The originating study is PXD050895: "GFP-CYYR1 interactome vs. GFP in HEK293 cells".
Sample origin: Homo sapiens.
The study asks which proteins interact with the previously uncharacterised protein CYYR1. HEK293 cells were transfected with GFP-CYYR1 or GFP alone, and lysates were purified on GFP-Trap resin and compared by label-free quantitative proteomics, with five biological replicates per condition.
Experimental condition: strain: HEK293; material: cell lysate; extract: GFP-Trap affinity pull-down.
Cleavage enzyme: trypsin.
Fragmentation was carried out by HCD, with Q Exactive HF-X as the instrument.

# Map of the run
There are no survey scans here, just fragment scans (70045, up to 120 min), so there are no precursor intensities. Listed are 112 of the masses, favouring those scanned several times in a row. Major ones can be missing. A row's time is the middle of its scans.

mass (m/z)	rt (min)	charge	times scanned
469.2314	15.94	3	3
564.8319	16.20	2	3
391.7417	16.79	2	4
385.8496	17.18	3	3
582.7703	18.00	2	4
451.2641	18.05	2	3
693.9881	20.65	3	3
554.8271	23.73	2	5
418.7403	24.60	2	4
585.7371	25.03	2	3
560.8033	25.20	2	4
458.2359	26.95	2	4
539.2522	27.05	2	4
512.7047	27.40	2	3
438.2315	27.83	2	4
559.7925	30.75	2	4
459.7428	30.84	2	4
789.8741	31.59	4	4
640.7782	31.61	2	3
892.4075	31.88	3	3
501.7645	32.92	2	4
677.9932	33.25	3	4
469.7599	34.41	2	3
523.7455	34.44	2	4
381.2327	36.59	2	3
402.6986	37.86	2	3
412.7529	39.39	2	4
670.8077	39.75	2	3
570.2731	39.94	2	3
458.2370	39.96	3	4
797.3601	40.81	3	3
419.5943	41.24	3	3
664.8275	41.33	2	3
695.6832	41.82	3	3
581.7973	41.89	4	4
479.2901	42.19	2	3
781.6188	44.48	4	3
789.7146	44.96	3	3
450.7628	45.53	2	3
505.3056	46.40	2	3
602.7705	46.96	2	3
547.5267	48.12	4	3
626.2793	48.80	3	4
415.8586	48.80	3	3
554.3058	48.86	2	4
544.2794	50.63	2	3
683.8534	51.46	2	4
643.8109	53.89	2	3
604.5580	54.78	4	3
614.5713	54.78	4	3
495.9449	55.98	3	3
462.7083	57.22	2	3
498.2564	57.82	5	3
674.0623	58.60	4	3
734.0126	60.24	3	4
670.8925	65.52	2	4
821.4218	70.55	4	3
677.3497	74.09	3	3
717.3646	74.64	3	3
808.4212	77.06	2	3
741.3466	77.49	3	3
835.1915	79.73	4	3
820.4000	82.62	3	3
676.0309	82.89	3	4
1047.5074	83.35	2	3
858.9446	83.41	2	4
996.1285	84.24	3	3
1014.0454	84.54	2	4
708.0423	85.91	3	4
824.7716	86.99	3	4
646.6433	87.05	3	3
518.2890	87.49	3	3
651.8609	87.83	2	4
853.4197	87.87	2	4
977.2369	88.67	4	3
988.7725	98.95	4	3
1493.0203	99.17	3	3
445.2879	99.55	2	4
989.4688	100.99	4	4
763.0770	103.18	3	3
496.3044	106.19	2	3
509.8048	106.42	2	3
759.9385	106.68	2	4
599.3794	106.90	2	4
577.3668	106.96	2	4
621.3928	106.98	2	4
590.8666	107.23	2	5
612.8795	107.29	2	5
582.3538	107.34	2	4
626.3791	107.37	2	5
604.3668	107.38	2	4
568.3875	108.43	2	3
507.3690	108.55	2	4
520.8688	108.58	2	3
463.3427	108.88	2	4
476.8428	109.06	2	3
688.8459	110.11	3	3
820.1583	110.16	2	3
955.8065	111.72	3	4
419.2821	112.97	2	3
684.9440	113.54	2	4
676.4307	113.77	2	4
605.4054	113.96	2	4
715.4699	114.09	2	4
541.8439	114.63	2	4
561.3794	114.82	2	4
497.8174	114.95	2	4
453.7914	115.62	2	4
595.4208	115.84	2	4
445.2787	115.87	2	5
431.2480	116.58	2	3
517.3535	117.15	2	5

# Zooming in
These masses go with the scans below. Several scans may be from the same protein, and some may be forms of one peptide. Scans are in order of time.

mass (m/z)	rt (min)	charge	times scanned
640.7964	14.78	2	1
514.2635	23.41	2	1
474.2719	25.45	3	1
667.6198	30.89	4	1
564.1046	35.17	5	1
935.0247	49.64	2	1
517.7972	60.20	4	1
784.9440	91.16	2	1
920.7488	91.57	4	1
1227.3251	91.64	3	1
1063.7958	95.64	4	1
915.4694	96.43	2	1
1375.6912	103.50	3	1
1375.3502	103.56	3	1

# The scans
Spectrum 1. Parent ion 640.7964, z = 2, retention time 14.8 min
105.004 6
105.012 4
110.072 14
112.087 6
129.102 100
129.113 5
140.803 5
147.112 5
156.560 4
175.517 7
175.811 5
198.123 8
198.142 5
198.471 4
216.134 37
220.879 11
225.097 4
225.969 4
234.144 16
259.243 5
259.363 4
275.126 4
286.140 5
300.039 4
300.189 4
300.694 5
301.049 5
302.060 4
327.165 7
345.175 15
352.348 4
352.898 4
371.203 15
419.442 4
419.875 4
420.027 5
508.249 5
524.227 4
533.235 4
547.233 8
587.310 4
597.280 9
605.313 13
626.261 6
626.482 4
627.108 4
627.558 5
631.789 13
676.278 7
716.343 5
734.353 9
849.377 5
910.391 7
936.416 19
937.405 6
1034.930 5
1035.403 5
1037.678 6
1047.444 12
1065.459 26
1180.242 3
Explained peaks:
| m/z | ion |
|---|---|
| 110.072 | imm. H |
| 129.102 | y1-H2O |
| 147.112 | y1 |
| 198.123 | b2-H2O |
| 216.134 | b2 |
| 225.097 | HS internal |
| 234.144 | y2 |
| 275.126 | HH internal |
| 327.165 | b3-H2O |
| 345.175 | b3 |
| 371.203 | y3 |
| 524.227 | b9^2 |
| 533.235 | y9^2 |
| 547.233 | b5 |
| 587.310 | y5-H2O |
| 597.280 | y10^2 |
| 605.313 | y5 |
| 631.789 | p-H2O^2 |
| 676.278 | b6 |
| 716.343 | y6-H2O |
| 734.353 | y6 |
| 849.377 | y7 |
| 910.391 | b8 |
| 936.416 | y8 |
| 1047.444 | b9 |
| 1065.459 | y9 |
Interpretation: SKESDEPHHSK (prob. 99%)
From: Coiled-coil domain-containing protein 50 (CCDC50, Q8IVM0)

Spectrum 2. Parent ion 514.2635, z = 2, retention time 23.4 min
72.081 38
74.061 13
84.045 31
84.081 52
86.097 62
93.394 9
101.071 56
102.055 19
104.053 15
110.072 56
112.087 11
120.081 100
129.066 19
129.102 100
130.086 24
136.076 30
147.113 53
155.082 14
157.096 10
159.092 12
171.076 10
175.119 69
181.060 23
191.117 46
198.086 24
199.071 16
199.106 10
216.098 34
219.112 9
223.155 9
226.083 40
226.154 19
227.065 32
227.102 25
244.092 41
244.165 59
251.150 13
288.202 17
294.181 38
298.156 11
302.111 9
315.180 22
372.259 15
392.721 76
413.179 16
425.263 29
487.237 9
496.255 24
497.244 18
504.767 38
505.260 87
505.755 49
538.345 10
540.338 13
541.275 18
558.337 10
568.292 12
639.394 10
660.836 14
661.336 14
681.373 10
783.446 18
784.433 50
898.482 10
Explained peaks:
| m/z | ion |
|---|---|
| 84.045 | imm. E-H2O |
| 84.081 | imm. K-NH3 |
| 101.071 | a1 |
| 102.055 | imm. E |
| 129.102 | y1-H2O |
| 130.086 | y1-NH3 |
| 147.113 | y1 |
| 159.092 | imm. W |
| 216.098 | a2 |
| 226.083 | b2-H2O |
| 226.154 | y2-H2O |
| 227.065 | b2-NH3 |
| 244.092 | b2 |
| 244.165 | y2 |
| 372.259 | y3 |
| 392.721 | y6^2 |
| 413.179 | PEW internal |
| 505.260 | p-H2O^2 |
| 505.755 | p-NH3^2 |
| 541.275 | PEWK internal |
| 558.337 | y4 |
| 784.433 | y6 |
Interpretation: QDPEWKPK (prob. 99%)
From: Coiled-coil domain-containing protein 50 (CCDC50, Q8IVM0)

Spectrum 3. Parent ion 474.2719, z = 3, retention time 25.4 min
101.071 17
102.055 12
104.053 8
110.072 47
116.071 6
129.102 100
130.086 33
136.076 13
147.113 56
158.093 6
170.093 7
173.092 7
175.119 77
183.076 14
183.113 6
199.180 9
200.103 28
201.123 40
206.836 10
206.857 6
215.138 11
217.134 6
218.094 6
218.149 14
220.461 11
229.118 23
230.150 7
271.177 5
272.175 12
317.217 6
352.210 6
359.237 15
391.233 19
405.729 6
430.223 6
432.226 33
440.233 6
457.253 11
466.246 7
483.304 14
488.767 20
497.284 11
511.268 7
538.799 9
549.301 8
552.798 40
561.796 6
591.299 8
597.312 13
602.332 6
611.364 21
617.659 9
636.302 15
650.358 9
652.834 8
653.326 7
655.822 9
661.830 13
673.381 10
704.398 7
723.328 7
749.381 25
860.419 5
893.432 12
Explained peaks:
| m/z | ion |
|---|---|
| 101.071 | imm. Q |
| 110.072 | imm. H |
| 129.102 | y1-H2O |
| 130.086 | y1-NH3 |
| 147.113 | y1 |
| 201.123 | y2-NH3 |
| 218.149 | y2 |
| 317.217 | y3 |
| 405.729 | y7^2 |
| 432.226 | b7^2 |
| 483.304 | b4 |
| 488.767 | b8^2 |
| 552.798 | b9^2 |
| 602.332 | b10^2 |
| 611.364 | b5 |
| 673.381 | y6 |
Interpretation: NRLVQHDLQVAK (prob. 99%)
From: Coiled-coil domain-containing protein 50 (CCDC50, Q8IVM0)

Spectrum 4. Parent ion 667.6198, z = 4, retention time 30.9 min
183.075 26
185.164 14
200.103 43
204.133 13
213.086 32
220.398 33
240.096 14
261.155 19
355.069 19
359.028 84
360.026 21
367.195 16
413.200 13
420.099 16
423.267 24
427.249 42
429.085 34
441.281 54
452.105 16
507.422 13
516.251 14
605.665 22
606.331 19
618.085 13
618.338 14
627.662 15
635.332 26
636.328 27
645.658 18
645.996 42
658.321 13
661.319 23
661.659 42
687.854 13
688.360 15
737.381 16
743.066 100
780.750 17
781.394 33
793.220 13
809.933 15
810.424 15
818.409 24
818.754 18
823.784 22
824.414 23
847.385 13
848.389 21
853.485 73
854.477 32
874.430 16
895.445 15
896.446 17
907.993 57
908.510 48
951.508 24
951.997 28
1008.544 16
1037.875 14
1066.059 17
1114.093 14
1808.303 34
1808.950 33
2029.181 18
Explained peaks: nothing assigned
Interpretation: unassigned

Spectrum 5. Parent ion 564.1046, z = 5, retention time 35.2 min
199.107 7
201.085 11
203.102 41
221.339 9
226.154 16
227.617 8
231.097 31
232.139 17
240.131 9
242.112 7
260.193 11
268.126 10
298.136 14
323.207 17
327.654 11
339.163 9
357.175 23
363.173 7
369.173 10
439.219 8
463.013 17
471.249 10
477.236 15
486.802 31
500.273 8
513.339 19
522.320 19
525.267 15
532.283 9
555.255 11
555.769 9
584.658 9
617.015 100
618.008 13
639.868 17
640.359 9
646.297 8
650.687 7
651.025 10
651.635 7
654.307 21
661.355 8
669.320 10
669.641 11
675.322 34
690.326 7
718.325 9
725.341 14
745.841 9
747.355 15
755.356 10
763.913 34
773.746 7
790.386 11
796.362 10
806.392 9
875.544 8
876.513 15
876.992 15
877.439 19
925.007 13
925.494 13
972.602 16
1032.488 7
Explained peaks:
| m/z | ion |
|---|---|
| 240.131 | b3 |
| 260.193 | y2 |
| 298.136 | PAE internal |
| 323.207 | PPK internal |
| 357.175 | APST internal |
| 369.173 | APAE internal |
| 486.802 | y9^2 |
| 513.339 | y5 |
| 522.320 | y10^2 |
| 525.267 | PSTAPA internal |
| 584.658 | y17^3 |
| 617.015 | y18^3 |
| 650.687 | y19^3 |
| 651.025 | y19^3 iso1 |
| 763.913 | y15^2 |
| 875.544 | y8 |
| 925.007 | y18^2 |
| 972.602 | y9 |
Interpretation: AAPSTAPAEATPPKPGEAEAPPKHPGVLK (prob. 90%)
From: BAG family molecular chaperone regulator 3 (BAG3, O95817)

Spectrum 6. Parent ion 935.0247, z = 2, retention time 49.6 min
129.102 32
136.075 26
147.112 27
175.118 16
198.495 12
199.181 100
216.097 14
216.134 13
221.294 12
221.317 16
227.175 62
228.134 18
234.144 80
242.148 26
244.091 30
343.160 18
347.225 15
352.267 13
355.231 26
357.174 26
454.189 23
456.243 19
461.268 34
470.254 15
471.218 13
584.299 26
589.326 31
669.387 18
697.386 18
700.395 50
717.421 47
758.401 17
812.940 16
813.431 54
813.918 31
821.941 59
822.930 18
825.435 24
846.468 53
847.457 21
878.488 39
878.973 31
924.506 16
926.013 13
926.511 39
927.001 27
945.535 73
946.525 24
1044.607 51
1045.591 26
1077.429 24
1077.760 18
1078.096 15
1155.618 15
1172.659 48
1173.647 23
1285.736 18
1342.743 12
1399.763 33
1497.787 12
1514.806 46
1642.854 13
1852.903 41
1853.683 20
Explained peaks:
| m/z | ion |
|---|---|
| 129.102 | y1-H2O |
| 147.112 | y1 |
| 199.181 | a2 |
| 216.097 | QD-CO internal |
| 216.134 | y2-H2O |
| 227.175 | b2 |
| 228.134 | QV internal |
| 234.144 | y2 |
| 242.148 | LQ internal |
| 244.091 | QD internal |
| 343.160 | DGGL internal |
| 347.225 | y3 |
| 355.231 | b3 |
| 357.174 | LQD internal |
| 456.243 | QVVE internal |
| 461.268 | y4 |
| 470.254 | b4 |
| 584.299 | b6 |
| 589.326 | y5 |
| 669.387 | a7 |
| 697.386 | b7 |
| 700.395 | y13^2 |
| 717.421 | y6 |
| 812.940 | y15-H2O^2 |
| 813.431 | y15-NH3^2 |
| 821.941 | y15^2 |
| 825.435 | b8 |
| 846.468 | y7 |
| 878.488 | y16^2 |
| 924.506 | b9 |
| 926.013 | p-H2O^2 |
| 926.511 | p-NH3^2 |
| 945.535 | y8 |
| 1044.607 | y9 |
| 1155.618 | y10-NH3 |
| 1172.659 | y10 |
| 1285.736 | y11 |
| 1342.743 | y12 |
| 1399.763 | y13 |
| 1497.787 | y14-NH3 |
| 1514.806 | y14 |
| 1642.854 | y15 |
Interpretation: ILQDGGLQVVEKQNLSK (prob. 99%)
From: D-3-phosphoglycerate dehydrogenase (PHGDH, O43175)

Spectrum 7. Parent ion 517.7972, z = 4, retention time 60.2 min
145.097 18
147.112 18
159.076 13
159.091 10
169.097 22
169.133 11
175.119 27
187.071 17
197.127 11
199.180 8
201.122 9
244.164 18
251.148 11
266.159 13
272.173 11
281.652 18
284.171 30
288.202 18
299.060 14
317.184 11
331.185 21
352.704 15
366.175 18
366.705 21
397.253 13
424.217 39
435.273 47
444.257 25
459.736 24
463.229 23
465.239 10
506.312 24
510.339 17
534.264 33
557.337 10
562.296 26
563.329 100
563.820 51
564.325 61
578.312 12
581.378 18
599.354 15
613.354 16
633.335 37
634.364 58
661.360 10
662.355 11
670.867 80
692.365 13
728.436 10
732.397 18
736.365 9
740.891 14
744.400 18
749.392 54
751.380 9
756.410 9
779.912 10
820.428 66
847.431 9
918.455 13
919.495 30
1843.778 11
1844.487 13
Explained peaks:
| m/z | ion |
|---|---|
| 147.112 | y1 |
| 266.159 | y2-H2O |
| 284.171 | y2 |
| 397.253 | y3 |
| 444.257 | b4 |
| 510.339 | y4 |
| 557.337 | b5 |
| 563.820 | b10^2 |
| 564.325 | b10^2 iso1 |
| 581.378 | y5 |
| 613.354 | b11^2 |
| 662.355 | b12-NH3^2 |
| 670.867 | b12^2 |
| 728.436 | y6 |
| 744.400 | b13^2 |
| 756.410 | y13^2 |
| 779.912 | b14^2 |
Interpretation: RVTSIADRLNVDFALIHK (prob. 99%)
From: Ribose-phosphate pyrophosphokinase 1 (PRPS1, P60891)
Likely also present: APVEHVVADAGAFLR [z=3] - b2 169.097, y1 175.119, y2 288.202, y3 435.273, b5 534.264, y5 563.329, b6 633.335, y6 634.364, b7 732.397, y7 749.392, y8 820.428, y9 919.495

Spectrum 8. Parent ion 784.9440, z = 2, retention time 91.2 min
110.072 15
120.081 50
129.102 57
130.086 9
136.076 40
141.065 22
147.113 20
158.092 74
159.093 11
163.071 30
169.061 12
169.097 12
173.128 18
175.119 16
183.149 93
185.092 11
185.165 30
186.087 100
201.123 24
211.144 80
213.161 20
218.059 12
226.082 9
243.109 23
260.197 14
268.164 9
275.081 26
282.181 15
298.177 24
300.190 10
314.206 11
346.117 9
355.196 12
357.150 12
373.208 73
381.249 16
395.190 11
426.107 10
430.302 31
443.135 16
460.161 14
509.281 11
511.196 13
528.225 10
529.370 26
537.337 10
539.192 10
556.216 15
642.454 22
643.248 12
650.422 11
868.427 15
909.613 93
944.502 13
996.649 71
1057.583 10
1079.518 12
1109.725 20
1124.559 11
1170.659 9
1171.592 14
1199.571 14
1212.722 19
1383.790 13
Explained peaks:
| m/z | ion |
|---|---|
| 129.102 | y1-H2O |
| 130.086 | y1-NH3 |
| 147.113 | y1 |
| 158.092 | a2 |
| 159.093 | a2 iso1 |
| 169.061 | b2-NH3 |
| 169.097 | PA internal |
| 173.128 | LS-CO internal |
| 185.092 | SP internal |
| 185.165 | VI-CO internal |
| 186.087 | b2 |
| 201.123 | LS internal |
| 213.161 | VI internal |
| 218.059 | NC internal |
| 226.082 | b3-NH3 |
| 243.109 | b3 |
| 260.197 | y2 |
| 268.164 | PAV internal |
| 275.081 | GNC internal |
| 298.177 | LSP internal |
| 346.117 | AGNC internal |
| 355.196 | SPAV internal |
| 357.150 | b4 |
| 381.249 | PAVI internal |
| 430.302 | y4 |
| 443.135 | b5-NH3 |
| 460.161 | b5 |
| 529.370 | y5 |
| 537.337 | PAVIVG internal |
| 556.216 | b6-NH3 |
| 642.454 | y6 |
| 643.248 | b7-NH3 |
| 909.613 | y9 |
| 996.649 | y10 |
| 1109.725 | y11 |
| 1383.790 | y14 |
Interpretation: NAGNCLSPAVIVGLLK (prob. 99%)
From: D-3-phosphoglycerate dehydrogenase (PHGDH, O43175)

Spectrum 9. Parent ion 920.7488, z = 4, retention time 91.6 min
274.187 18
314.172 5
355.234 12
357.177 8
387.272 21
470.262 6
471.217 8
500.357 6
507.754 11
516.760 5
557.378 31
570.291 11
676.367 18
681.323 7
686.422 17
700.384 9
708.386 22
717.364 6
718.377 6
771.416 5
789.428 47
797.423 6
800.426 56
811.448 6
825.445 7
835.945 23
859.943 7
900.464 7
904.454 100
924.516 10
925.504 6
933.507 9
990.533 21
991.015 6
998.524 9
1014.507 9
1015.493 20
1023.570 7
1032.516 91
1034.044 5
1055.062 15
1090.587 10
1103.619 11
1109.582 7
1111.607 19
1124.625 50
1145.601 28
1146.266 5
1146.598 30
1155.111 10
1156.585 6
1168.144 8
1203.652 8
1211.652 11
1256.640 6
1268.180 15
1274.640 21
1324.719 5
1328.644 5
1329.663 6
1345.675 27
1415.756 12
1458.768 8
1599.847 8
Relative to scan 6, this peptide measures about 1810.93 Da heavier. Shared peaks include scan 6's b3, b4, b8 and b9.
Explained peaks:
| m/z | ion |
|---|---|
| 274.187 | y2 |
| 314.172 | IAE internal |
| 355.234 | b3 |
| 357.177 | LQD internal |
| 387.272 | y3 |
| 470.262 | b4 |
| 500.357 | y4 |
| 507.754 | y9-H2O^2 |
| 516.760 | y9^2 |
| 557.378 | y5 |
| 686.422 | y6 |
| 771.416 | y7-H2O |
| 789.428 | y7 |
| 825.445 | b8 |
| 904.454 | y8 |
| 924.516 | b9 |
| 990.533 | b18^2 |
| 1014.507 | y9-H2O |
| 1015.493 | y9-NH3 |
| 1023.570 | b10 |
| 1032.516 | y9 |
| 1055.062 | b19^2 |
| 1111.607 | b20^2 |
| 1145.601 | y10 |
| 1146.598 | y10 iso1 |
| 1168.144 | b21^2 |
| 1203.652 | b22^2 |
| 1256.640 | y11-H2O |
| 1268.180 | b23^2 |
| 1274.640 | y11 |
| 1324.719 | b24^2 |
| 1328.644 | y12-NH3 |
| 1345.675 | y12 |
| 1458.768 | y13 |
Interpretation: ILQDGGLQVVEKQNLSKEELIAELQDCEGLIVR (prob. 99%)
From: D-3-phosphoglycerate dehydrogenase (PHGDH, O43175)

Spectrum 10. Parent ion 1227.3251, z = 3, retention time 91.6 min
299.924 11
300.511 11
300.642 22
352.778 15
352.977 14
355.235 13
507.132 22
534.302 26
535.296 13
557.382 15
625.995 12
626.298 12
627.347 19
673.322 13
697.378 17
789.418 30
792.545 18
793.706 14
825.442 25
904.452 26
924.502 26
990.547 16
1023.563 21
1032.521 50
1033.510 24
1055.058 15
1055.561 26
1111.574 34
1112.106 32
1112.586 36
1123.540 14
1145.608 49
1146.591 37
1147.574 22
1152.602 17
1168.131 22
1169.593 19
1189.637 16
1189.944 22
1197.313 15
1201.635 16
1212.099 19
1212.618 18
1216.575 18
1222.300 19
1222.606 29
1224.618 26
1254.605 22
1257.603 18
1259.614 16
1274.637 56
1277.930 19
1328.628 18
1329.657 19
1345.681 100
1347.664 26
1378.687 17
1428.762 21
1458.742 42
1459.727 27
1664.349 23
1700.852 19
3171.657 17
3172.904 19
The same neutral mass as scan 9, in a different charge state and at about the same time. Recurring here: that scan's y5, y7, y8, y9, y10, y11, y12 and y13.
Explained peaks:
| m/z | ion |
|---|---|
| 355.235 | b3 |
| 557.382 | y5 |
| 697.378 | b7 |
| 789.418 | y7 |
| 825.442 | b8 |
| 904.452 | y8 |
| 924.502 | b9 |
| 990.547 | b18^2 |
| 1023.563 | b10 |
| 1032.521 | y9 |
| 1055.058 | b19^2 |
| 1055.561 | b19^2 iso1 |
| 1145.608 | y10 |
| 1168.131 | b21^2 |
| 1257.603 | y11-NH3 |
| 1274.637 | y11 |
| 1328.628 | y12-NH3 |
| 1345.681 | y12 |
| 1458.742 | y13 |
Interpretation: ILQDGGLQVVEKQNLSKEELIAELQDCEGLIVR (prob. 90%)
From: D-3-phosphoglycerate dehydrogenase (PHGDH, O43175)

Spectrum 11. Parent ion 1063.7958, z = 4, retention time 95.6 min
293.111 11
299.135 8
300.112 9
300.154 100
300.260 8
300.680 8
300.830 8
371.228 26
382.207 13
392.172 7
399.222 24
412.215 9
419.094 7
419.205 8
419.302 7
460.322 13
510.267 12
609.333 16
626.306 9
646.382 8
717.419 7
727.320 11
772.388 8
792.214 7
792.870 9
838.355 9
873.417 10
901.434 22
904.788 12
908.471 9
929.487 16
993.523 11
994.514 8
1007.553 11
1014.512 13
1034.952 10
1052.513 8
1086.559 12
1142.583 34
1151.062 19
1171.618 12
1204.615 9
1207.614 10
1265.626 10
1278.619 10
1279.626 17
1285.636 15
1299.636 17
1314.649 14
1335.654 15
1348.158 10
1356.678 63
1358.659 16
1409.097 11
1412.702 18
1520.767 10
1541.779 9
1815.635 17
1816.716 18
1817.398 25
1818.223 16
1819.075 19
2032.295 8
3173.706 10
Explained peaks:
| m/z | ion |
|---|---|
| 293.111 | YE internal |
| 300.154 | b3 |
| 371.228 | a4 |
| 382.207 | VPGQ internal |
| 399.222 | b4 |
| 412.215 | PSNL internal |
| 460.322 | y4 |
| 510.267 | PGQVQ internal |
| 609.333 | PGQVQV internal |
| 646.382 | y6 |
| 717.419 | y7 |
| 904.788 | y26^3 |
| 908.471 | b9 |
| 929.487 | y18^2 |
| 993.523 | y19^2 |
| 1007.553 | b10 |
| 1086.559 | y21^2 |
| 1142.583 | y22-NH3^2 |
| 1151.062 | y22^2 |
| 1204.615 | y12 |
| 1207.614 | y23^2 |
| 1299.636 | b12 |
| 1335.654 | y13 |
| 1348.158 | y26-NH3^2 |
| 1356.678 | y26^2 |
| 1541.779 | y29^2 |
Interpretation: AIDVPGQVQVYELQPSNLEADQPLQAIMEMGAVAADKGKK (prob. 90%)
From: BAG family molecular chaperone regulator 3 (BAG3, O95817)

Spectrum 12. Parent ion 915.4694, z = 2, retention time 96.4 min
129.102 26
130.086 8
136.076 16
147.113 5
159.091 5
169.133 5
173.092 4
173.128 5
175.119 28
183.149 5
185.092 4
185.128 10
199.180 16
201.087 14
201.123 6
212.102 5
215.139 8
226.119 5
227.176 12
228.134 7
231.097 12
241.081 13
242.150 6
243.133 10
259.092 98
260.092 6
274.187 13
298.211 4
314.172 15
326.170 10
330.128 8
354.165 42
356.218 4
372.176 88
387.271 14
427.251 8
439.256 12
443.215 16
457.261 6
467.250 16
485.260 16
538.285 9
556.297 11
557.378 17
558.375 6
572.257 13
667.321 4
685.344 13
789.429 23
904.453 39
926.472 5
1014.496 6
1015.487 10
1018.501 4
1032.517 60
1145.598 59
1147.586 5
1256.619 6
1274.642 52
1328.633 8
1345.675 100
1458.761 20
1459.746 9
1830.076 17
Compared with scan 10, this peptide measures about 1850.03 Da lighter. Shared peaks include that scan's y5, y7, y8, y9, y10, y11, y12 and y13.
Explained peaks:
| m/z | ion |
|---|---|
| 173.092 | AE-CO internal |
| 175.119 | y1 |
| 185.128 | IA internal |
| 199.180 | LI-CO internal |
| 201.087 | AE internal |
| 215.139 | EL-CO internal |
| 227.176 | LI internal |
| 231.097 | a2 |
| 241.081 | b2-H2O |
| 242.150 | LQ internal |
| 243.133 | EL internal |
| 259.092 | b2 |
| 274.187 | y2 |
| 298.211 | LIA internal |
| 314.172 | IAE internal |
| 354.165 | b3-H2O |
| 356.218 | ELI internal |
| 372.176 | b3 |
| 387.271 | y3 |
| 427.251 | ELIA internal |
| 467.250 | b4-H2O |
| 485.260 | b4 |
| 538.285 | b5-H2O |
| 556.297 | b5 |
| 557.378 | y5 |
| 685.344 | b6 |
| 789.429 | y7 |
| 904.453 | y8 |
| 1014.496 | y9-H2O |
| 1015.487 | y9-NH3 |
| 1032.517 | y9 |
| 1145.598 | y10 |
| 1256.619 | y11-H2O |
| 1274.642 | y11 |
| 1345.675 | y12 |
| 1458.761 | y13 |
Interpretation: EELIAELQDCEGLIVR (prob. 99%)
From: D-3-phosphoglycerate dehydrogenase (PHGDH, O43175)

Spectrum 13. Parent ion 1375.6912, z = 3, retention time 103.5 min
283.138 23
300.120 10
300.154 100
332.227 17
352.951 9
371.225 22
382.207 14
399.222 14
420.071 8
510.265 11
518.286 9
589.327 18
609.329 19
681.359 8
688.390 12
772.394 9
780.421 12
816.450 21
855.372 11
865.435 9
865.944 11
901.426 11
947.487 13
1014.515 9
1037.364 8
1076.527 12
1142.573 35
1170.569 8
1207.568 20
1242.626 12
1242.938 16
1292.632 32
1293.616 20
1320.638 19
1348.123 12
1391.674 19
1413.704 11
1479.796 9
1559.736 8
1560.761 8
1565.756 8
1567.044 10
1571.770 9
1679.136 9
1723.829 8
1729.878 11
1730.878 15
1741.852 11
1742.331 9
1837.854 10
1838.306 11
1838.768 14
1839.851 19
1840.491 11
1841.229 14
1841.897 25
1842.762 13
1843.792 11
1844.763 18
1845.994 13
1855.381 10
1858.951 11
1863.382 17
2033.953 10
Explained peaks:
| m/z | ion |
|---|---|
| 283.138 | PGQ internal |
| 300.154 | b3 |
| 332.227 | y3 |
| 371.225 | a4 |
| 382.207 | VPGQ internal |
| 399.222 | b4 |
| 510.265 | PGQVQ internal |
| 518.286 | y5 |
| 589.327 | y6 |
| 609.329 | PGQVQV internal |
| 681.359 | b7 |
| 688.390 | y7 |
| 780.421 | b8 |
| 816.450 | y9 |
| 865.435 | y17^2 |
| 865.944 | y17^2 iso1 |
| 947.487 | y10 |
| 1076.527 | y11 |
| 1207.568 | y12 |
| 1292.632 | y25^2 |
| 1320.638 | y13 |
| 1348.123 | y26-H2O^2 |
| 1391.674 | y14 |
| 1413.704 | y27^2 |
| 1559.736 | y29^2 |
| 1729.878 | y17 |
| 1730.878 | y17 iso1 |
| 1855.381 | y35-NH3^2 |
Interpretation: AIDVPGQVQVYELQ(deam)PSNLEADQPLQAIMEMGAVAADKGK (prob. 50%) or AIDVPGQVQVYELQPSNLEADQPLQAIMEMGAVAADKGK isolated at M+1 (prob. 20%) or AIDVPGQVQVYELQPSNLEADQPLQ(deam)AIMEMGAVAADKGK (prob. 10%) or AIDVPGQVQ(deam)VYELQPSNLEADQPLQAIMEMGAVAADKGK (prob. 5%) or other (prob. 15%)
From: BAG family molecular chaperone regulator 3 (BAG3, O95817)

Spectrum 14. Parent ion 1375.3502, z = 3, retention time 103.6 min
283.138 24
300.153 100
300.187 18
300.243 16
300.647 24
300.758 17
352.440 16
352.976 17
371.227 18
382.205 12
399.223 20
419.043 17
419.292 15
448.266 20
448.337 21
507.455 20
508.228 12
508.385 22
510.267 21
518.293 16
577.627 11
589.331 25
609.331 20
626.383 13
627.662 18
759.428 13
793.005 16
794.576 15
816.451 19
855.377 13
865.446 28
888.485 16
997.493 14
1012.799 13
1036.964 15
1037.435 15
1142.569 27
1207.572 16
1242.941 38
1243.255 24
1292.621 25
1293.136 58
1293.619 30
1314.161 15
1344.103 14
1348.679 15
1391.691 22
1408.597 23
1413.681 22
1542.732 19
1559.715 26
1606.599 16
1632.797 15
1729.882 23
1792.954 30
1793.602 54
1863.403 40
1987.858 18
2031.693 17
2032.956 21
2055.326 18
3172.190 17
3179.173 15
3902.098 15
Compared with scan 11, the neutral mass is about 128.13 Da lighter. Shared peaks include scan 11's b3 and b4. Shifted by that mass, divided by the ion's charge: scan 11's y26^2 to 1292.621 (y25^2 here).
Explained peaks:
| m/z | ion |
|---|---|
| 283.138 | PGQ internal |
| 300.153 | b3 |
| 371.227 | a4 |
| 382.205 | VPGQ internal |
| 399.223 | b4 |
| 518.293 | y5 |
| 589.331 | y6 |
| 609.331 | PGQVQV internal |
| 759.428 | y8 |
| 816.451 | y9 |
| 865.446 | y17^2 |
| 1207.572 | y12 |
| 1292.621 | y25^2 |
| 1391.691 | y14 |
| 1729.882 | y17 |
| 1863.403 | y35^2 |
Interpretation: AIDVPGQVQVYELQPSNLEADQPLQAIMEMGAVAADKGK (prob. 90%)
From: BAG family molecular chaperone regulator 3 (BAG3, O95817)

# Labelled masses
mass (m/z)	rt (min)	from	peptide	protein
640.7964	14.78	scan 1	SKESDEPHHSK	CCDC50
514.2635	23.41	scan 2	QDPEWKPK	CCDC50
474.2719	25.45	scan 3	NRLVQHDLQVAK	CCDC50
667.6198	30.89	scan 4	not assigned	-
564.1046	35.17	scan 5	AAPSTAPAEATPPKPGEAEAPPKHPGVLK	BAG3
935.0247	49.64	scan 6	ILQDGGLQVVEKQNLSK	PHGDH
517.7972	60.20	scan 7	RVTSIADRLNVDFALIHK	PRPS1
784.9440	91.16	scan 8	NAGNCLSPAVIVGLLK	PHGDH
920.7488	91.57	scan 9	ILQDGGLQVVEKQNLSKEELIAELQDCEGLIVR	PHGDH
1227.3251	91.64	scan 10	ILQDGGLQVVEKQNLSKEELIAELQDCEGLIVR	PHGDH
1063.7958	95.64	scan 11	AIDVPGQVQVYELQPSNLEADQPLQAIMEMGAVAADKGKK	BAG3
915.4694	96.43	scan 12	EELIAELQDCEGLIVR	PHGDH
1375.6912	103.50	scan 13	AIDVPGQVQVYELQ(deam)PSNLEADQPLQAIMEMGAVAADKGK (modification uncertain)	BAG3
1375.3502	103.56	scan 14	AIDVPGQVQVYELQPSNLEADQPLQAIMEMGAVAADKGK	BAG3

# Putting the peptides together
- Scans 1, 2 and 3: 3 peptides of Coiled-coil domain-containing protein 50 (CCDC50, Q8IVM0). These scans cover residues 49-60, 233-240 and 249-259 of its 306 residues.
- Scans 5, 11, 13 and 14: 3 peptides of BAG family molecular chaperone regulator 3 (BAG3, O95817). These scans cover residues 396-424 and 498-537 of its 575 residues.
- Scans 6, 8, 9, 10 and 12: 4 peptides of D-3-phosphoglycerate dehydrogenase (PHGDH, O43175). These scans cover residues 22-54 and 365-380 of its 533 residues.